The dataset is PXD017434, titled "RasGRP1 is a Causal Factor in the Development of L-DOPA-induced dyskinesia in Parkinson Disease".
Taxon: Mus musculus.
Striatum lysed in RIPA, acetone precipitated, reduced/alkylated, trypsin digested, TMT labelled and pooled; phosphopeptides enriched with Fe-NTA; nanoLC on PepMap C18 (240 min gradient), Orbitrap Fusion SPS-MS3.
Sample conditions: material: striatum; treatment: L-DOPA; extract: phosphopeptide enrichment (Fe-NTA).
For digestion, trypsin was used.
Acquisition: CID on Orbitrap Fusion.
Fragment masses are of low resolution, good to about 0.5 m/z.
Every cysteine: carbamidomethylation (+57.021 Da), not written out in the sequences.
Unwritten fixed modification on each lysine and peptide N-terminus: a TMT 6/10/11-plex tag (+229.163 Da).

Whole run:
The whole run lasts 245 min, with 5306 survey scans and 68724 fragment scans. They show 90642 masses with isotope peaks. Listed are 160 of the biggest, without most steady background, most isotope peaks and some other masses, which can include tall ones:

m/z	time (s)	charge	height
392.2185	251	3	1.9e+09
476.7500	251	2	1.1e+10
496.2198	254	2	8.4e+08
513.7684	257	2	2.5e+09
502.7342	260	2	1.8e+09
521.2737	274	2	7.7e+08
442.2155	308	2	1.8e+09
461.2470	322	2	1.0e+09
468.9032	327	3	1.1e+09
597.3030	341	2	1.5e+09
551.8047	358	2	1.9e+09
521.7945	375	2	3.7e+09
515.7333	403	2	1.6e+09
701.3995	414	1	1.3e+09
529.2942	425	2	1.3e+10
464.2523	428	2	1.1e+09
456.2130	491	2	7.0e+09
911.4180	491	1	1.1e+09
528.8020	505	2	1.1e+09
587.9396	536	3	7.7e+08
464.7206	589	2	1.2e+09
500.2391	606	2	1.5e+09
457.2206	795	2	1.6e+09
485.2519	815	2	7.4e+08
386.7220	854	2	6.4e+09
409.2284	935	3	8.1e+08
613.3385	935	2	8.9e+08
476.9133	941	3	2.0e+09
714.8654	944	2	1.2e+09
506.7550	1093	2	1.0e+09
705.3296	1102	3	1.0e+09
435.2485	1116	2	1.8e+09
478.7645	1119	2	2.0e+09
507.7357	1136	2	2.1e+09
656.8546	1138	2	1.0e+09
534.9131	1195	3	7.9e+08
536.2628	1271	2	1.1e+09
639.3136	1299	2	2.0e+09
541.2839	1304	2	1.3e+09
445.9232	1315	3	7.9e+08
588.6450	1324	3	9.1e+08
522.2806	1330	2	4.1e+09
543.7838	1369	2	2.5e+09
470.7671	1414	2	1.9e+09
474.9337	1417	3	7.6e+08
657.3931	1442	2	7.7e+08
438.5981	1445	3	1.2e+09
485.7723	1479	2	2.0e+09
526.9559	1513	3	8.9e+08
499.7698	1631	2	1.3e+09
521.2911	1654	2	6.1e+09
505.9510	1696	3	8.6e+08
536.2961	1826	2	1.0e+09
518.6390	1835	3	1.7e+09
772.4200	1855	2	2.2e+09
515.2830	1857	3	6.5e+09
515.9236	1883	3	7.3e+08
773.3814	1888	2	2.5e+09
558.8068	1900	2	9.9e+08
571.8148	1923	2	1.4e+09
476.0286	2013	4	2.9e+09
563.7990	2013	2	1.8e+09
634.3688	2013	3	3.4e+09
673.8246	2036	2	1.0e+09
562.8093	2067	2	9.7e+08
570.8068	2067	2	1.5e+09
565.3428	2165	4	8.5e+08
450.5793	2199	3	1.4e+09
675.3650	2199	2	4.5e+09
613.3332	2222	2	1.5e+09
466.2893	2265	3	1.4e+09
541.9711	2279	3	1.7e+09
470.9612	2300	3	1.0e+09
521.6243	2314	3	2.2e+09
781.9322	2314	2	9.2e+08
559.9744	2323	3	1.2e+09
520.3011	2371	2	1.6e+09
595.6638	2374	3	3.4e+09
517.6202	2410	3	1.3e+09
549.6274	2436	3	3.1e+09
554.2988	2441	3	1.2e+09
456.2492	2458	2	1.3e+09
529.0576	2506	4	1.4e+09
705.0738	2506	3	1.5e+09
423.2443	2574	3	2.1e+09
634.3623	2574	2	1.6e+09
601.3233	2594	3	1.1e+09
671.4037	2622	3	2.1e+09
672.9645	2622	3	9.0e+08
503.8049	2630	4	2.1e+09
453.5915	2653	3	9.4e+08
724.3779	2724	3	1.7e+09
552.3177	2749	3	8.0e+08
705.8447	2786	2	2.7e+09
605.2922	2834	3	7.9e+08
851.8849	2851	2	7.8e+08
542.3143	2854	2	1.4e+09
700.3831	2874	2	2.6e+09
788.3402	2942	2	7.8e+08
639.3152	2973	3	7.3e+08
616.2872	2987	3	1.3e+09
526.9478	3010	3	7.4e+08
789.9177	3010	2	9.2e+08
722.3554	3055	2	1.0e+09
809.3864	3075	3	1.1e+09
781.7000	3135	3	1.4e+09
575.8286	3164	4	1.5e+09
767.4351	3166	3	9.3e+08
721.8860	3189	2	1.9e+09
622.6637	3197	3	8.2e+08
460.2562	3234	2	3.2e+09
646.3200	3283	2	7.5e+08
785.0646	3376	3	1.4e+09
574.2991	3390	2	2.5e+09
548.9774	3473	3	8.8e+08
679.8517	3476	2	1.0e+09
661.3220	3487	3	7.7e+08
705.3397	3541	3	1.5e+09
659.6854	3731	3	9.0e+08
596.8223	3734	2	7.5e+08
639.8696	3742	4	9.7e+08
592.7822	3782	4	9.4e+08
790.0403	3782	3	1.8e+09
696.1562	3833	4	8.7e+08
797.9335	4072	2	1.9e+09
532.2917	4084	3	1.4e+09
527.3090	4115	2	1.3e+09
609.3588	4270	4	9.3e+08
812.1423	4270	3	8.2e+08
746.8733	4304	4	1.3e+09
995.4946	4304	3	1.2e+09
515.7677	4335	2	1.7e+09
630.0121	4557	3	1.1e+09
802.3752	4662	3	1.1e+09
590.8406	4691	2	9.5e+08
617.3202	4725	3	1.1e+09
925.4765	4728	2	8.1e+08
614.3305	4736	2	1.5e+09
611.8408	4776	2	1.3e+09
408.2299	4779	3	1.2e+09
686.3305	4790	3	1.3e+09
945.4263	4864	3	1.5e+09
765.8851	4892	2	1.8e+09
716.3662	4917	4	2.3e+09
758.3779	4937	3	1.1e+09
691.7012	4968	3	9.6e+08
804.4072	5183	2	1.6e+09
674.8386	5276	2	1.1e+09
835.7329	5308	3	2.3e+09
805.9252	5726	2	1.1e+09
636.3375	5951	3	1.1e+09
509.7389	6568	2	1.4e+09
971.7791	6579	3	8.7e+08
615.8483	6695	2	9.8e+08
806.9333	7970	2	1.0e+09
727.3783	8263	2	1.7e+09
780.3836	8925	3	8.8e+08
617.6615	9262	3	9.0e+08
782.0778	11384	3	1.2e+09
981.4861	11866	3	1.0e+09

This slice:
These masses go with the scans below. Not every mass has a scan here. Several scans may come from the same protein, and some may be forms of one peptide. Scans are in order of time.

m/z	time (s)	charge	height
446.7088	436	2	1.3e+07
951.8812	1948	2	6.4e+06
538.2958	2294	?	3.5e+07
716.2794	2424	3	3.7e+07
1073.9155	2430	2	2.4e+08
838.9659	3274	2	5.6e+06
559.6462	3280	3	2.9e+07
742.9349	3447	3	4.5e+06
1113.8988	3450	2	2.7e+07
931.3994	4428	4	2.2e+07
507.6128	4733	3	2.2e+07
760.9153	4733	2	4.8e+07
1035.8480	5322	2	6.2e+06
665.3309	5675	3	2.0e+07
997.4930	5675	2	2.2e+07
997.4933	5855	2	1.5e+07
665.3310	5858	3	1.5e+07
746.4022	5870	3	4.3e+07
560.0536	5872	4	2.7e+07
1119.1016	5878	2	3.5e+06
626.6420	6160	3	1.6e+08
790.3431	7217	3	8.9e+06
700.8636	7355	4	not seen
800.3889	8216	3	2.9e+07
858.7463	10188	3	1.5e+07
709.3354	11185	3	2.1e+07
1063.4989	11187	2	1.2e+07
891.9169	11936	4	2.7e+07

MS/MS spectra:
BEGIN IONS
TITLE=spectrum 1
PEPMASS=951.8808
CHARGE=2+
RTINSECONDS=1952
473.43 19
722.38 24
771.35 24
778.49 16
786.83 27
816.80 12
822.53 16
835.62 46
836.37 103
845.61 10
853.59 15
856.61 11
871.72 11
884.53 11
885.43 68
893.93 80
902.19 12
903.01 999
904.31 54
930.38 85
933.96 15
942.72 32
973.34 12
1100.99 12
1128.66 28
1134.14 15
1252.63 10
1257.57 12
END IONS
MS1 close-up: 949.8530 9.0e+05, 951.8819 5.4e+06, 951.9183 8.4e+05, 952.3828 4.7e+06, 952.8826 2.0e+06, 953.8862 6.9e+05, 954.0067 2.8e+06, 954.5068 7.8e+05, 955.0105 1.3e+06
Ions assigned:
b9+	930.38
b14++	771.35
b16++	885.43
b11-H3PO4+	1128.66
b12-H3PO4+	1257.57
b14-H3PO4++	722.38
b15-H3PO4++	786.83
precursor-H3PO4++	903.01
precursor-H2O++	942.72
Call: RGGGSGGGDES(ph)EGEEVD
Match probability: 85%

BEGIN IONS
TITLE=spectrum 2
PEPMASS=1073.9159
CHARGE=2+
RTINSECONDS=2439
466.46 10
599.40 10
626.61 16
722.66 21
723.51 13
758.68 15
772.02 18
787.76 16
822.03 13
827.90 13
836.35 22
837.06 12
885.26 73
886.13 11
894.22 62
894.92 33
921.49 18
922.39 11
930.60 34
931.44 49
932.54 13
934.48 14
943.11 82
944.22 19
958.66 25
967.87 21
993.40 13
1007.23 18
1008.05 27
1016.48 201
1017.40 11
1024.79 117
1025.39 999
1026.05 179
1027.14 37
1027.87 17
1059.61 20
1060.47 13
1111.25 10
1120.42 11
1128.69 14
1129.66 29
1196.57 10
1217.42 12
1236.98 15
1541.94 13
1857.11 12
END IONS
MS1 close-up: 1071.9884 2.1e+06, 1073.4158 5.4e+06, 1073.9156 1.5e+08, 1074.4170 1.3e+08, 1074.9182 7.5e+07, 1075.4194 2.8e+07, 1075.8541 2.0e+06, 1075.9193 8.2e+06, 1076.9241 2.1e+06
Ions assigned:
b9+	930.60
b10+	1059.61
b17++	943.11
b11-H3PO4+	1128.69
b14-H3PO4++	722.66
b17-H3PO4++	894.22
b18-H3PO4++	958.66
precursor-H3PO4++	1025.39
b10+ iso1	1060.47
Call: RGGGSGGGDES(ph)EGEEVDED
Match probability: 90%

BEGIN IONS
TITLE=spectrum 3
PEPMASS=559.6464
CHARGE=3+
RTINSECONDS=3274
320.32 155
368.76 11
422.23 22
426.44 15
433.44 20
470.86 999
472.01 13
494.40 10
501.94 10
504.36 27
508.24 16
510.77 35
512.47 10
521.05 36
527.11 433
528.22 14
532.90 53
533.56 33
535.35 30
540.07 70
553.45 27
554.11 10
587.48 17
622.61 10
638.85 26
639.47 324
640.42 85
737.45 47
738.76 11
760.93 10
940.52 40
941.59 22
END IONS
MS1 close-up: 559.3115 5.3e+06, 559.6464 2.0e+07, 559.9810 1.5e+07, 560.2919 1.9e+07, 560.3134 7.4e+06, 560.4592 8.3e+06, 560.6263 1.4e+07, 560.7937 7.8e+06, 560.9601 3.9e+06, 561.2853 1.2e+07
Ions assigned:
y2+	433.44
y3+	504.36
y8++	422.23
y9+	940.52
y9++	470.86
b4+	737.45
b4-H3PO4+	639.47
b4-H3PO4++	320.32
precursor-H3PO4+++	527.11
b4-H3PO4+ iso1	640.42
y9+ iso1	941.59
Call: RLGT(ph)PPGGGAAGK
Match probability: 99%

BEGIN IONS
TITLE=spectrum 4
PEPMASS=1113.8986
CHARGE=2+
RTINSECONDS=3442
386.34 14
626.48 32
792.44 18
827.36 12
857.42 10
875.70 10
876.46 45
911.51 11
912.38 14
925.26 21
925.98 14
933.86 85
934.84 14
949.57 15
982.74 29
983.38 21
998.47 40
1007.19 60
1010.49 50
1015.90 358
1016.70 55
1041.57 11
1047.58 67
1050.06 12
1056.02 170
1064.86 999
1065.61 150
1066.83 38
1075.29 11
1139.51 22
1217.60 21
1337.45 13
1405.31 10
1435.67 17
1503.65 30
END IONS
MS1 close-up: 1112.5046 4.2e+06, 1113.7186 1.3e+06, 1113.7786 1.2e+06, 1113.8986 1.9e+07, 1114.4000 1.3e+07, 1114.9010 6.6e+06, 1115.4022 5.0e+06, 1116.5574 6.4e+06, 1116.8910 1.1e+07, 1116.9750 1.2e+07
Ions assigned:
y7+	792.44
y10+	1217.60
y14+	1503.65
b9+	1010.49
b10+	1139.51
b12+	1435.67
b18++	1047.58
b5-H3PO4+	626.48
b10-H3PO4+	1041.57
b16-H3PO4++	876.46
b17-H3PO4++	933.86
b18-H3PO4++	998.47
precursor-H3PO4++	1064.86
Call: RGGGS(ph)GGGDES(ph)EGEEVDED
Match probability: 99%

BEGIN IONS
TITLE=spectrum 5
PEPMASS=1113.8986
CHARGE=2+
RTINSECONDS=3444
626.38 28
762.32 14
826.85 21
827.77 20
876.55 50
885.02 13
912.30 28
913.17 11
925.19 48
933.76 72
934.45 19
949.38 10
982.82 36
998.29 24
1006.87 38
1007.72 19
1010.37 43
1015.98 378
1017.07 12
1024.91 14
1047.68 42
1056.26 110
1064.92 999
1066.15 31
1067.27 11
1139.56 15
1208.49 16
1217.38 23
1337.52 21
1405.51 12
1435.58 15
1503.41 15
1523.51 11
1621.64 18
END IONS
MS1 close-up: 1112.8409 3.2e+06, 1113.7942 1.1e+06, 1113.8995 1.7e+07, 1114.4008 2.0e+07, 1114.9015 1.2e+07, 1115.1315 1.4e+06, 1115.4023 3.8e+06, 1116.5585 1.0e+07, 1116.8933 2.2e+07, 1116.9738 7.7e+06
Same precursor as scan 4 and at about the same time. The peaks in common include that scan's b9+, b12+ and y10+.
Ions assigned:
y10+	1217.38
b9+	1010.37
b12+	1435.58
b14+	1621.64
b17++	982.82
y14-H3PO4+	1405.51
b5-H3PO4+	626.38
b11-H3PO4+	1208.49
b12-H3PO4+	1337.52
b15-H3PO4++	826.85
b16-H3PO4++	876.55
b17-H3PO4++	933.76
b18-H3PO4++	998.29
precursor-H3PO4++	1064.92
Call: RGGGS(ph)GGGDES(ph)EGEEVDED
Match probability: 99%

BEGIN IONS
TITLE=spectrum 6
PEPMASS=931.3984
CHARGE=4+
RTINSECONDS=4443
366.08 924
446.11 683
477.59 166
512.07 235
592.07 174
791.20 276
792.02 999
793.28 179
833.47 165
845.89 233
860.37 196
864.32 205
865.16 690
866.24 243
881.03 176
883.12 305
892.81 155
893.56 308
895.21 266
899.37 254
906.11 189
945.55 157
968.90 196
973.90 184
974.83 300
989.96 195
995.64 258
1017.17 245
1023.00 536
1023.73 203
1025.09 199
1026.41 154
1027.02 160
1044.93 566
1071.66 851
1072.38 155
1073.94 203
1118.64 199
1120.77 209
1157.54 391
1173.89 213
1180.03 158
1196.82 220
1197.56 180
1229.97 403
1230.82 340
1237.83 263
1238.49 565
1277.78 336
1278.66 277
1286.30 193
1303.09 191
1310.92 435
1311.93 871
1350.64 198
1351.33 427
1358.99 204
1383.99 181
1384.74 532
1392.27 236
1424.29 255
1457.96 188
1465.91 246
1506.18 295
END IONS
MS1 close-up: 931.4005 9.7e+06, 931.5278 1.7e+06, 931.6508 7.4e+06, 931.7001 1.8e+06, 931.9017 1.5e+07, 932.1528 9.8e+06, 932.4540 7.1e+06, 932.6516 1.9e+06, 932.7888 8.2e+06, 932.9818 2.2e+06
Ions assigned: none
Call: no peptide assigned

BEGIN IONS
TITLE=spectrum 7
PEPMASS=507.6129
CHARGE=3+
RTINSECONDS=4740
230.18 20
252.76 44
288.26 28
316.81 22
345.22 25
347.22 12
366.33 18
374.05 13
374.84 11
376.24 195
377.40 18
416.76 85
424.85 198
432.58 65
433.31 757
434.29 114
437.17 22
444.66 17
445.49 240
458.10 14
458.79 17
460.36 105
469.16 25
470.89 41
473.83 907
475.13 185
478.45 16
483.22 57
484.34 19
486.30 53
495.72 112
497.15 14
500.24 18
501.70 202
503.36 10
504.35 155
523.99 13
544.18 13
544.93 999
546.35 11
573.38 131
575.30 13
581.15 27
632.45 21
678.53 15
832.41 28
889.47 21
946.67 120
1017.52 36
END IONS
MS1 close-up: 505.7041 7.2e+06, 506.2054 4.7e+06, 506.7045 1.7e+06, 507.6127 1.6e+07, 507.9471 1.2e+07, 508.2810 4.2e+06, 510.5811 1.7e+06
Compared with scan 3, this peptide measures about 156.10 Da lighter. Shared peaks include scan 3's y2+, y3+ and y9++.
Ions assigned:
y1+	376.24
y2+	433.31
y3+	504.35
y3++	252.76
y4++	288.26
y5+	632.45
y5++	316.81
y6++	345.22
y9++	470.89
b6+	832.41
b6++	416.76
b7+	889.47
b7++	445.49
b8++	473.83
b9+	1017.52
b10++	544.93
b11++	573.38
y3-H2O+	486.30
b3-H3PO4+	483.22
b8-H3PO4++	424.85
b9-H3PO4++	460.36
b10-H3PO4++	495.72
precursor-H3PO4+++	475.13
precursor-H2O+++	501.70
y1+ iso1	377.40
y2+ iso1	434.29
b3-H3PO4+ iso1	484.34
Call: LGT(ph)PPGGGAAGK
Match probability: 99%

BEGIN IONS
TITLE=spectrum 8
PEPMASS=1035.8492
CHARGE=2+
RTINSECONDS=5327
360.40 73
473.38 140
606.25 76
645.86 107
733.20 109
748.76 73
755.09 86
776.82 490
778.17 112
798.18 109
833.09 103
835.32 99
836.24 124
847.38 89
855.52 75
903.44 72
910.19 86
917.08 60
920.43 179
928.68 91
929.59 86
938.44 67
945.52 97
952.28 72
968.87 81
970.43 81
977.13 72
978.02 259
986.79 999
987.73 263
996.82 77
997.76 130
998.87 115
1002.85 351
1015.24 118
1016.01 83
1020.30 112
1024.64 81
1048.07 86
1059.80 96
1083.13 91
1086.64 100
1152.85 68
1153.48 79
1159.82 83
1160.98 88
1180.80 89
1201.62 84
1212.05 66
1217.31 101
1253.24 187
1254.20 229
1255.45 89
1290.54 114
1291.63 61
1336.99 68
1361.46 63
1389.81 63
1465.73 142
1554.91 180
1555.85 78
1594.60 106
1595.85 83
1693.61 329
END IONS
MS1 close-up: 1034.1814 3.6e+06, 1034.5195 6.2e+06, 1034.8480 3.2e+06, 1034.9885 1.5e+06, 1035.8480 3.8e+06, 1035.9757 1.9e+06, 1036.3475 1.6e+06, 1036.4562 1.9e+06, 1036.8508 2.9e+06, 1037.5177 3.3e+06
Ions assigned:
y5+	606.25
y10+	1217.31
b13+	1465.73
b14+	1594.60
b15+	1693.61
y8-H2O+	903.44
b8-H2O+	836.24
precursor-H3PO4++	986.79
Call: GGGS(ph)GGGDES(ph)EGEEVDED
Match probability: 90%

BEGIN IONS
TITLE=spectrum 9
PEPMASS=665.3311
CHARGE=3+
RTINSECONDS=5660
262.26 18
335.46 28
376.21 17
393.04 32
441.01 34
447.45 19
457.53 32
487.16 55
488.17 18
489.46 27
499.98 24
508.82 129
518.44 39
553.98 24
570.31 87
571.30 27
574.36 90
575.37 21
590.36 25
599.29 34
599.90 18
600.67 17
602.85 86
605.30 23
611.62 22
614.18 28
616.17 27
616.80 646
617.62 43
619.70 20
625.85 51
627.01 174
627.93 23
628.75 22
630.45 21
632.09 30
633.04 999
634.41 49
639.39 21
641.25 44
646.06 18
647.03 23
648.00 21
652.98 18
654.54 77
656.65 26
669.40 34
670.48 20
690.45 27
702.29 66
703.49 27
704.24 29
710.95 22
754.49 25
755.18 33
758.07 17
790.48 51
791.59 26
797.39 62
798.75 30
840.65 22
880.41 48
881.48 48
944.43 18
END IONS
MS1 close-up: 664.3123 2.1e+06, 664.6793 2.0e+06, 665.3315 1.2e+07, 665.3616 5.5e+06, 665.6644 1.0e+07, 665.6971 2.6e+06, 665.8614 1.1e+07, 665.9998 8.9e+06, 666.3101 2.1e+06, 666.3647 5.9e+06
Ions assigned:
y4+	487.16
y5+	574.36
y7+	790.48
y9++	508.82
y10++	599.29
b3+	570.31
b4+	669.40
b5+	797.39
b8++	602.85
b6-H3PO4+	880.41
precursor-H3PO4+++	633.04
y4+ iso1	488.17
b3+ iso1	571.30
y5+ iso1	575.37
y7+ iso1	791.59
Call: NILVQT(ph)PESESPQSR
Match probability: 99%

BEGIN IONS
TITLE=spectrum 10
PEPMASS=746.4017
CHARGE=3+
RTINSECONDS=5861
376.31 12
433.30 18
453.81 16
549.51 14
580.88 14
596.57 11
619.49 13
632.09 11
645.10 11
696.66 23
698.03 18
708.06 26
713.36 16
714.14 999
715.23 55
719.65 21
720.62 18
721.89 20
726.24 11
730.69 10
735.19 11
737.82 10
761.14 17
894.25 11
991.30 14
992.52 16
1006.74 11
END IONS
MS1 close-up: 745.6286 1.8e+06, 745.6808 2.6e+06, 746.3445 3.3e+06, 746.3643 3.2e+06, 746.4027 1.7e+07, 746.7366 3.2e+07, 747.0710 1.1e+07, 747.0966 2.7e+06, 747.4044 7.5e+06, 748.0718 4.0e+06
Ions assigned:
b9-H3PO4++	696.66
precursor-H3PO4+++	714.14
Call: HLS(ph)KGVEAEEWGK
Match probability: 90%

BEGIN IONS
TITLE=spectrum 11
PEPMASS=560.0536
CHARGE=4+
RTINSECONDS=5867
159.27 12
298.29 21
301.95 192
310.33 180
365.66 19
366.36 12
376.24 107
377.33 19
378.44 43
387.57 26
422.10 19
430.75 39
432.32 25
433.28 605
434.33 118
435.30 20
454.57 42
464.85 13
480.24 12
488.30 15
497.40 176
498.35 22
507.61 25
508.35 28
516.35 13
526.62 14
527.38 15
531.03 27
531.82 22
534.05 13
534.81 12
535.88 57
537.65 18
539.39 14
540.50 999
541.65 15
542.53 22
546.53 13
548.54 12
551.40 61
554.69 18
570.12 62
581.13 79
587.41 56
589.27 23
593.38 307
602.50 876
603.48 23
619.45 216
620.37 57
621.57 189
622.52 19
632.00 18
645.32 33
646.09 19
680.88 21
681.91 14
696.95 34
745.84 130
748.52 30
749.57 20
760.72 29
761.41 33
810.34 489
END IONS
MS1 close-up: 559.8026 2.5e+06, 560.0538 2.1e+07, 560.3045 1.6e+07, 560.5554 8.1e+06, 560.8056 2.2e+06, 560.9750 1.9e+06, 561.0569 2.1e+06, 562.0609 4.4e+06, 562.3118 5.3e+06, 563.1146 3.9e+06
Ions assigned:
y1+	376.24
y2+	433.28
y3+	619.45
y3++	310.33
y4+	748.52
b7++	645.32
b8++	680.88
b9++	745.84
b9+++	497.40
b10++	810.34
b10+++	540.50
b11+++	602.50
b12+++	621.57
y1+ iso1	377.33
y2+ iso1	434.33
y3+ iso1	620.37
Call: HLS(ph)KGVEAEEWGK
Match probability: 99%

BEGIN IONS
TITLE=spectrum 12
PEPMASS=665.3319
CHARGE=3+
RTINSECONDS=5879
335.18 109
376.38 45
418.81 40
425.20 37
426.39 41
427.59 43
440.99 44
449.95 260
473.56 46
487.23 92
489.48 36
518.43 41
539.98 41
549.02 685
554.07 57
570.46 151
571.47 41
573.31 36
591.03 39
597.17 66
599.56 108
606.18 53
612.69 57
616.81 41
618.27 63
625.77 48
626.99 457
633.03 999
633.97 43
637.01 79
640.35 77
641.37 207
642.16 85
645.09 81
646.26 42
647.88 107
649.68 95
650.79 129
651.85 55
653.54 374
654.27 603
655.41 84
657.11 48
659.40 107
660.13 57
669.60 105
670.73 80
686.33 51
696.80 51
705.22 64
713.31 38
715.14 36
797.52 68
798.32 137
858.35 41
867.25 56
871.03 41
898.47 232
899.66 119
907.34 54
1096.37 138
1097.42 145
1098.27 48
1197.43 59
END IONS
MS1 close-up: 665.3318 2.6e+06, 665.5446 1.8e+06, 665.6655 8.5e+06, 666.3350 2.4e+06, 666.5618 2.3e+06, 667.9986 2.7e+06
The same precursor as scan 9, but 4 min later. A modification may sit on another residue here, which would move the fragments between the two sites. Recurring here: that scan's b3+, b4+, b5+, y4+ and y10++.
Ions assigned:
y4+	487.23
y5+	654.27
y9+	1096.37
y9++	549.02
y10+	1197.43
y10++	599.56
b3+	570.46
b4+	669.60
b4++	335.18
b5+	797.52
b6+	898.47
b6++	449.95
a4+	641.37
precursor-H3PO4+++	633.03
precursor-H2O+++	659.40
b3+ iso1	571.47
y5+ iso1	655.41
b6+ iso1	899.66
Call: NILVQTPESES(ph)PQSR
Match probability: 85%

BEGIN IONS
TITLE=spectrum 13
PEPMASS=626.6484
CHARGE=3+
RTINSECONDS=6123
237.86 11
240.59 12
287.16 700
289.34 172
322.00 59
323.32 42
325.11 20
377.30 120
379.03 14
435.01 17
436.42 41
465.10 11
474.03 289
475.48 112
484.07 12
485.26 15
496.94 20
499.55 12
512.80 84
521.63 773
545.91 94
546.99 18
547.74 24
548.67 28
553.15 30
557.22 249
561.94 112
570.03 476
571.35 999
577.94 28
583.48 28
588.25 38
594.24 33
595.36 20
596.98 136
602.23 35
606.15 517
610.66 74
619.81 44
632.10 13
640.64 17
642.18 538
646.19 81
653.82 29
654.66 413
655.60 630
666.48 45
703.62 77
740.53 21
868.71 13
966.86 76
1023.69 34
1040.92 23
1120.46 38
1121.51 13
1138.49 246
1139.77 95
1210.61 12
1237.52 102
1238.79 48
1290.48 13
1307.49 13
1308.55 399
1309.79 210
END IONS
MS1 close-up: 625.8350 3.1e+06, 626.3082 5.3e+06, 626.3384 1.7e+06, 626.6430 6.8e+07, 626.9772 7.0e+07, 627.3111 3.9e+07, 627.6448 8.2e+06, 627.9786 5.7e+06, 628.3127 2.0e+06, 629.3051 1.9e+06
Ions assigned:
y9++	521.63
y10+	1139.77
y11++	606.15
y12++	654.66
b3+	571.35
y7-H2O++	377.30
y9-H2O++	512.80
y11-H2O++	596.98
b11-H3PO4++	653.82
b10++ or y12-NH3++	646.19
Call: S(ph)SSPAPDRPSLEGLR
Match probability: 35%
Other possibilities: SSS(ph)PAPDRPSLEGLR, probability 30%; SS(ph)SPAPDRPSLEGLR, probability 20%
The doubt is over which residue is modified.

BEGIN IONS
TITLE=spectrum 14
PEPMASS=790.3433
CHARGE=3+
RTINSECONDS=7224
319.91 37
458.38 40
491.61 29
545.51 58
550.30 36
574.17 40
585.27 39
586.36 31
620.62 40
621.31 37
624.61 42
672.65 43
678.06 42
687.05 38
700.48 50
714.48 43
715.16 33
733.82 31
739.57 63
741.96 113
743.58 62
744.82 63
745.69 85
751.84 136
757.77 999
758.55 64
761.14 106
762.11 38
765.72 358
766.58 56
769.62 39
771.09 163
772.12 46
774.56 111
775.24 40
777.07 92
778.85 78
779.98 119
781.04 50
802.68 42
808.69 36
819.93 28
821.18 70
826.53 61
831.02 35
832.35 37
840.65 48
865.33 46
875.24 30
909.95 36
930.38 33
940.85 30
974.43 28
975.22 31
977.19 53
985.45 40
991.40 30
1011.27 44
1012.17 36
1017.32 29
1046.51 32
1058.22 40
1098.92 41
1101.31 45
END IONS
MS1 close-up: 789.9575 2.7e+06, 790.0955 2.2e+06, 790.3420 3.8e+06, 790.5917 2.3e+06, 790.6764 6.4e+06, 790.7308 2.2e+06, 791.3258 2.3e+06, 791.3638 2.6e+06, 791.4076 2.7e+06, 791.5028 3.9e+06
Ions assigned:
y5+	700.48
b2+	458.38
b3+	545.51
b12++	751.84
y6-H3PO4+	769.62
b5-H2O+	739.57
precursor-H3PO4+++	757.77
Call: EVSPDSSEAEELS(ph)DCLHR
Match probability: 70%
Other possibilities: EVS(ph)PDSSEAEELSDCLHR, probability 10%; EVSPDSS(ph)EAEELSDCLHR, probability 5%
The doubt is over which residue is modified.

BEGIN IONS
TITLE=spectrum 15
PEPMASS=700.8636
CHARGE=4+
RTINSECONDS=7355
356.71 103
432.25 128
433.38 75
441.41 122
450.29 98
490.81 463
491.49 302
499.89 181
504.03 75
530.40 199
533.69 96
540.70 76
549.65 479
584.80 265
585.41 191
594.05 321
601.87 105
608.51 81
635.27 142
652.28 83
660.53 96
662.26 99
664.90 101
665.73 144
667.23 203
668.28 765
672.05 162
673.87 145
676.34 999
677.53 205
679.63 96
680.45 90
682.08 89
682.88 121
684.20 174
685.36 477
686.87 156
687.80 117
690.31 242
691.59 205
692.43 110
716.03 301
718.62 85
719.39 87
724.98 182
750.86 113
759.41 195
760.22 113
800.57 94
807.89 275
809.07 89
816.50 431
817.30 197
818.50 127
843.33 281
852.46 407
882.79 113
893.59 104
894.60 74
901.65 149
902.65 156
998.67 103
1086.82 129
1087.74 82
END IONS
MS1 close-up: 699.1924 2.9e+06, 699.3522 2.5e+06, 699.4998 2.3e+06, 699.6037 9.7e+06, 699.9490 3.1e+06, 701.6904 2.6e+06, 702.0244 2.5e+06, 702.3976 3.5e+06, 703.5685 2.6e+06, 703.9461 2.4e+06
Ions assigned:
y3+	530.40
y8++	594.05
y11++	759.41
y12++	816.50
y14++	901.65
y16+++	668.28
b8+	998.67
b12++	685.36
b19-H3PO4++	1086.82
y10++ or y19-H3PO4+++	716.03
precursor-H3PO4++++	676.34
Call: DVLGPSTVVANSDEPQHLT(ph)PGK via the M+1 peak
Match probability: 85%

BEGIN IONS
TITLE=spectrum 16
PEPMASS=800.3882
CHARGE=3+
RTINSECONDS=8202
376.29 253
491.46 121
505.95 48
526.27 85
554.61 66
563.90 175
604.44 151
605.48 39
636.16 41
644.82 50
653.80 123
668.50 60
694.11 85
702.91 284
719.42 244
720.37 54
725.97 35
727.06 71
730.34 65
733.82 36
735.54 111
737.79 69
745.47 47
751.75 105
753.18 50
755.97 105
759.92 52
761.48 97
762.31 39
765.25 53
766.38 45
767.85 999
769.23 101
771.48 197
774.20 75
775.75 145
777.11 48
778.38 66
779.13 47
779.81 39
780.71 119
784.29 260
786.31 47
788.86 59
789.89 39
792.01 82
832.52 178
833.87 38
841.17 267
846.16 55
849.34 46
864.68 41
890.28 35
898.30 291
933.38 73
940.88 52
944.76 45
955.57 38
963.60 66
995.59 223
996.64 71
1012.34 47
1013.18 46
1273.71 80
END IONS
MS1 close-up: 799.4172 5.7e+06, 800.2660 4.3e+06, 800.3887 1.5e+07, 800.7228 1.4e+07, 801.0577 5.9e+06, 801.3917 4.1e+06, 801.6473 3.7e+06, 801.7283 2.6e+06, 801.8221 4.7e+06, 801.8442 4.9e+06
Ions assigned:
y1+	376.29
y2+	491.46
y3+	604.44
y4+	719.42
y5+	832.52
y6+	995.59
y8+	1273.71
y10++	778.38
b6+	745.47
b9++	563.90
b11++	702.91
b12++	784.29
b13++	841.17
b14++	898.30
b3-H2O+	526.27
b11-H3PO4++	653.80
b12-H3PO4++	735.54
b13-H3PO4++	792.01
b14-H3PO4++	849.34
precursor-H3PO4+++	767.85
y3+ iso1	605.48
y4+ iso1	720.37
y6+ iso1	996.64
Call: RASGSGVS(ph)DYDYLDLDK
Match probability: 80%
Other possibilities: RASGS(ph)GVSDYDYLDLDK, probability 10%; RAS(ph)GSGVSDYDYLDLDK, probability 5%
The doubt is over which residue is modified.

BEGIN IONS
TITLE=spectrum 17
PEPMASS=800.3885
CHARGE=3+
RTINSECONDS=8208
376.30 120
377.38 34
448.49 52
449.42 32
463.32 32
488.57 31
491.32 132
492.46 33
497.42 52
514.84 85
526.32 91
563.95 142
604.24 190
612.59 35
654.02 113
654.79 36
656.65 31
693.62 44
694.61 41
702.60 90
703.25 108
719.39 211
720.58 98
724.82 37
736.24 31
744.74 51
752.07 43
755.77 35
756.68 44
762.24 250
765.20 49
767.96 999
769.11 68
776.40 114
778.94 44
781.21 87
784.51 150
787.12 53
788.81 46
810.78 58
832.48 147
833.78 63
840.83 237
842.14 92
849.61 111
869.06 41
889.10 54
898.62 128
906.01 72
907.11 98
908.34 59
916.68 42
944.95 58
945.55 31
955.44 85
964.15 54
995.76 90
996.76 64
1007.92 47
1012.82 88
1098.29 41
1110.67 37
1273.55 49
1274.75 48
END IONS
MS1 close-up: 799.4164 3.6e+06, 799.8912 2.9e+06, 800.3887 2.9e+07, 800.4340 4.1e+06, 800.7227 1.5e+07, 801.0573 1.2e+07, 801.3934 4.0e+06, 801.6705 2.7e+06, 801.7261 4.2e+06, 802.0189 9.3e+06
Ions assigned:
y1+	376.30
y2+	491.32
y3+	604.24
y4+	719.39
y5+	832.48
y6+	995.76
y7+	1110.67
y8+	1273.55
b9++	563.95
b11++	703.25
b12++	784.51
b13++	840.83
b14++	898.62
b16++	1012.82
b3-H2O+	526.32
b9-H3PO4++	514.84
b11-H3PO4++	654.02
b14-H3PO4++	849.61
b15-H3PO4++	906.01
precursor-H3PO4+++	767.96
y1+ iso1	377.38
y2+ iso1	492.46
y4+ iso1	720.58
y6+ iso1	996.76
y8+ iso1	1274.75
Call: RASGSGVS(ph)DYDYLDLDK
Match probability: 60%
Other possibilities: RASGS(ph)GVSDYDYLDLDK, probability 20%; RAS(ph)GSGVSDYDYLDLDK, probability 20%
The doubt is over which residue is modified.

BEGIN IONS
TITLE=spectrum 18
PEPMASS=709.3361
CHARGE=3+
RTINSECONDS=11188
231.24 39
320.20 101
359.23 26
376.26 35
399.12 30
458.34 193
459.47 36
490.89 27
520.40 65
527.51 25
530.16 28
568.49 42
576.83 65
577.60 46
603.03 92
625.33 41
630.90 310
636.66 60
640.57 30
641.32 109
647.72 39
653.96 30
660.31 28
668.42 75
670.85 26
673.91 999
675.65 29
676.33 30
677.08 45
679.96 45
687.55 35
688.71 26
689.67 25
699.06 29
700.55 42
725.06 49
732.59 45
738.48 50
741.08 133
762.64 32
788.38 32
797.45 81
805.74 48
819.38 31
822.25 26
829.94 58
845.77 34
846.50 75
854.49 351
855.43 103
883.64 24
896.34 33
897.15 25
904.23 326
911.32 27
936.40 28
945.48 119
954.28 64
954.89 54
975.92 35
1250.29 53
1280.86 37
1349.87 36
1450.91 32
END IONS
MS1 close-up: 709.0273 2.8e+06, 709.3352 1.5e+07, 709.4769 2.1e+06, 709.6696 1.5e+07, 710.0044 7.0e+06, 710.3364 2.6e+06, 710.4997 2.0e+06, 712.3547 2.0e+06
Ions assigned:
y3+	320.20
b1+	359.23
b2+	458.34
b4+	668.42
b5+	797.45
b8++	576.83
b9+	1280.86
b9++	641.32
b12++	854.49
b13++	904.23
b10-H3PO4+	1349.87
b10-H3PO4++	675.65
b11-H3PO4++	741.08
b14-H2O++	945.48
b2+ iso1	459.47
Call: EVPLENQLQS(ph)MEVTEA
Match probability: 90%

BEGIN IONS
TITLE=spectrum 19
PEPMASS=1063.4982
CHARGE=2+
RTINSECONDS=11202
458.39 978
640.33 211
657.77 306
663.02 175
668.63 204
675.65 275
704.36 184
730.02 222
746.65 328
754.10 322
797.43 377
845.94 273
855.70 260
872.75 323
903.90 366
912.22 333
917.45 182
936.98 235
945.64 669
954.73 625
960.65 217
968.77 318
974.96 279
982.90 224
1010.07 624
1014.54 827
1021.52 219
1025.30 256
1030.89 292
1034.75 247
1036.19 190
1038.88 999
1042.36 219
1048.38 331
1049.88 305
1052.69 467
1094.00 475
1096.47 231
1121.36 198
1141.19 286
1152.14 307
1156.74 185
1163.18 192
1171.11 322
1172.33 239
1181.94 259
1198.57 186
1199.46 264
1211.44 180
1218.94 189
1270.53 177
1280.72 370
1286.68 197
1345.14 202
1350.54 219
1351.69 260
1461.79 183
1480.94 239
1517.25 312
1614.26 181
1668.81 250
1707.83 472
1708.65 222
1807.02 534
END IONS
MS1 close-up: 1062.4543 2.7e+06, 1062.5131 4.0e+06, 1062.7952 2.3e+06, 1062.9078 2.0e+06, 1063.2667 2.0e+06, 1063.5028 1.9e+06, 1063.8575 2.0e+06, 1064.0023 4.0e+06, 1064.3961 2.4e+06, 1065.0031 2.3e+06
The same neutral mass as scan 18, at another charge and at about the same time. Recurring here: scan 18's b2+, b4+, b5+ and b9+.
Ions assigned:
y14+	1668.81
b2+	458.39
b4+	668.63
b5+	797.43
b9+	1280.72
b12+	1707.83
b13+	1807.02
y10-NH3+	1198.57
b7-H2O+	1021.52
b11-H3PO4+	1480.94
a4+	640.33
precursor-H3PO4++	1014.54
b12+ iso1	1708.65
Call: EVPLENQLQS(ph)MEVTEA
Match probability: 90%

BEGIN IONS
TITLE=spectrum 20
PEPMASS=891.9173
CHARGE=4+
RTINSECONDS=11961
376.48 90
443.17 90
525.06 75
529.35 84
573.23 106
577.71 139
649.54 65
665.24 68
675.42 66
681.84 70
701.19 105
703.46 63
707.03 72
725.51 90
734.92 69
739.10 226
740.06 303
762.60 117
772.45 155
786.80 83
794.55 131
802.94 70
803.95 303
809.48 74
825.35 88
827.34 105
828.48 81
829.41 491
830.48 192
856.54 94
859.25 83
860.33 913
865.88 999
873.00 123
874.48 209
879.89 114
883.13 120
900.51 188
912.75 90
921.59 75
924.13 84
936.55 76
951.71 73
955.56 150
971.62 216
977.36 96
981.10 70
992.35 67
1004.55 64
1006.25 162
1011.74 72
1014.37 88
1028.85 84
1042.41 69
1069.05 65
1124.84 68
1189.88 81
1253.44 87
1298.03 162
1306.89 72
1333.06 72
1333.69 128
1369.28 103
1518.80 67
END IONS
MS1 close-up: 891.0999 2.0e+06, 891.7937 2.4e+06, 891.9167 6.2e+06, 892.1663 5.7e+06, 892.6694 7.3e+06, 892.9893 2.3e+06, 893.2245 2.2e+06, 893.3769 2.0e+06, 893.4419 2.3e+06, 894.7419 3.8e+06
Ions assigned:
y5+	443.17
y7+	701.19
y8+	772.45
y9+	829.41
y10+	900.51
y11+	971.62
y19++	924.13
b13++	860.33
b21++	1298.03
b22++	1333.06
y16-H2O++ or b12-H2O++	794.55
y9+ iso1	830.48
Call: DSLGDFIEHYAQLGPSS(ph)PEQLAAGAEEGGGPR
Match probability: 60%
Other possibilities: DSLGDFIEHYAQLGPS(ph)SPEQLAAGAEEGGGPR, probability 20%; DS(ph)LGDFIEHYAQLGPSSPEQLAAGAEEGGGPR, probability 5%
The doubt is over which residue is modified.

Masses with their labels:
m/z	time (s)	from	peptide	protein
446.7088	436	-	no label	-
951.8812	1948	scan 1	RGGGSGGGDES(ph)EGEEVD	Purb
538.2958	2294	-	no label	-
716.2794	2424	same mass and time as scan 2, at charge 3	RGGGSGGGDES(ph)EGEEVDED	Purb
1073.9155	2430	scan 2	RGGGSGGGDES(ph)EGEEVDED	Purb
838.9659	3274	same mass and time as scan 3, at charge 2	RLGT(ph)PPGGGAAGK	Hcn1
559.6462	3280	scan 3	RLGT(ph)PPGGGAAGK	Hcn1
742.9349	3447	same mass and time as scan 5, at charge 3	RGGGS(ph)GGGDES(ph)EGEEVDED	Purb
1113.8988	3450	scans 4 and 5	RGGGS(ph)GGGDES(ph)EGEEVDED	Purb
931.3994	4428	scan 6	no label	-
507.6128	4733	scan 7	LGT(ph)PPGGGAAGK	Hcn1
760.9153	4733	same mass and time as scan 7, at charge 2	LGT(ph)PPGGGAAGK	Hcn1
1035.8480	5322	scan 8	GGGS(ph)GGGDES(ph)EGEEVDED	Purb
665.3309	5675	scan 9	NILVQT(ph)PESESPQSR	Trim9
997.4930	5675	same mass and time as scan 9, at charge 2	NILVQT(ph)PESESPQSR	Trim9
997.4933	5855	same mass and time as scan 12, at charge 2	NILVQTPESES(ph)PQSR	Trim9
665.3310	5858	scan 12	NILVQTPESES(ph)PQSR	Trim9
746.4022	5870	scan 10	HLS(ph)KGVEAEEWGK	Dnm1l (or a close relative)
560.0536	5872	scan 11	HLS(ph)KGVEAEEWGK	Dnm1l (or a close relative)
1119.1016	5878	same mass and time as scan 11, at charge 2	HLS(ph)KGVEAEEWGK	Dnm1l (or a close relative)
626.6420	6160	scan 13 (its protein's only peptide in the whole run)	S(ph)SSPAPDRPSLEGLR (site uncertain)	Uncharacterized protein (Q8C703) (rests on one peptide)
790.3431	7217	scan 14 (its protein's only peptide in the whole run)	EVSPDSSEAEELS(ph)DCLHR (site uncertain)	Clcc1 (rests on one peptide)
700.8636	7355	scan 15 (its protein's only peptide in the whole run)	DVLGPSTVVANSDEPQHLT(ph)PGK via the M+1 peak	Osbpl8 (rests on one peptide)
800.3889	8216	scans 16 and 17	RASGSGVS(ph)DYDYLDLDK (site uncertain)	Trim9
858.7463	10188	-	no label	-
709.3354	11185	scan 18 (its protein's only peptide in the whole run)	EVPLENQLQS(ph)MEVTEA	Sars1 (rests on one peptide)
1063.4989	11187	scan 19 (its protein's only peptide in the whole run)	EVPLENQLQS(ph)MEVTEA	Sars1 (rests on one peptide)
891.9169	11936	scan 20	DSLGDFIEHYAQLGPSS(ph)PEQLAAGAEEGGGPR (site uncertain)	Purb

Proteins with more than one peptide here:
- Scans 1, 2, 4, 5, 8 and 20: 4 peptides of Transcriptional regulator protein Pur-beta (Purb, O35295). These scans cover residues 97-128 and 306-324 of its 324 residues.
- Scans 3 and 7: 2 peptides of Potassium/sodium hyperpolarization-activated cyclic nucleotide-gated channel 1 (Hcn1, O88704). These scans cover residues 36-48 of its 910 residues.
- Scans 9, 12, 16 and 17: 2 peptides of E3 ubiquitin-protein ligase TRIM9 (Trim9, Q8C7M3). These scans cover residues 36-67 of its 817 residues.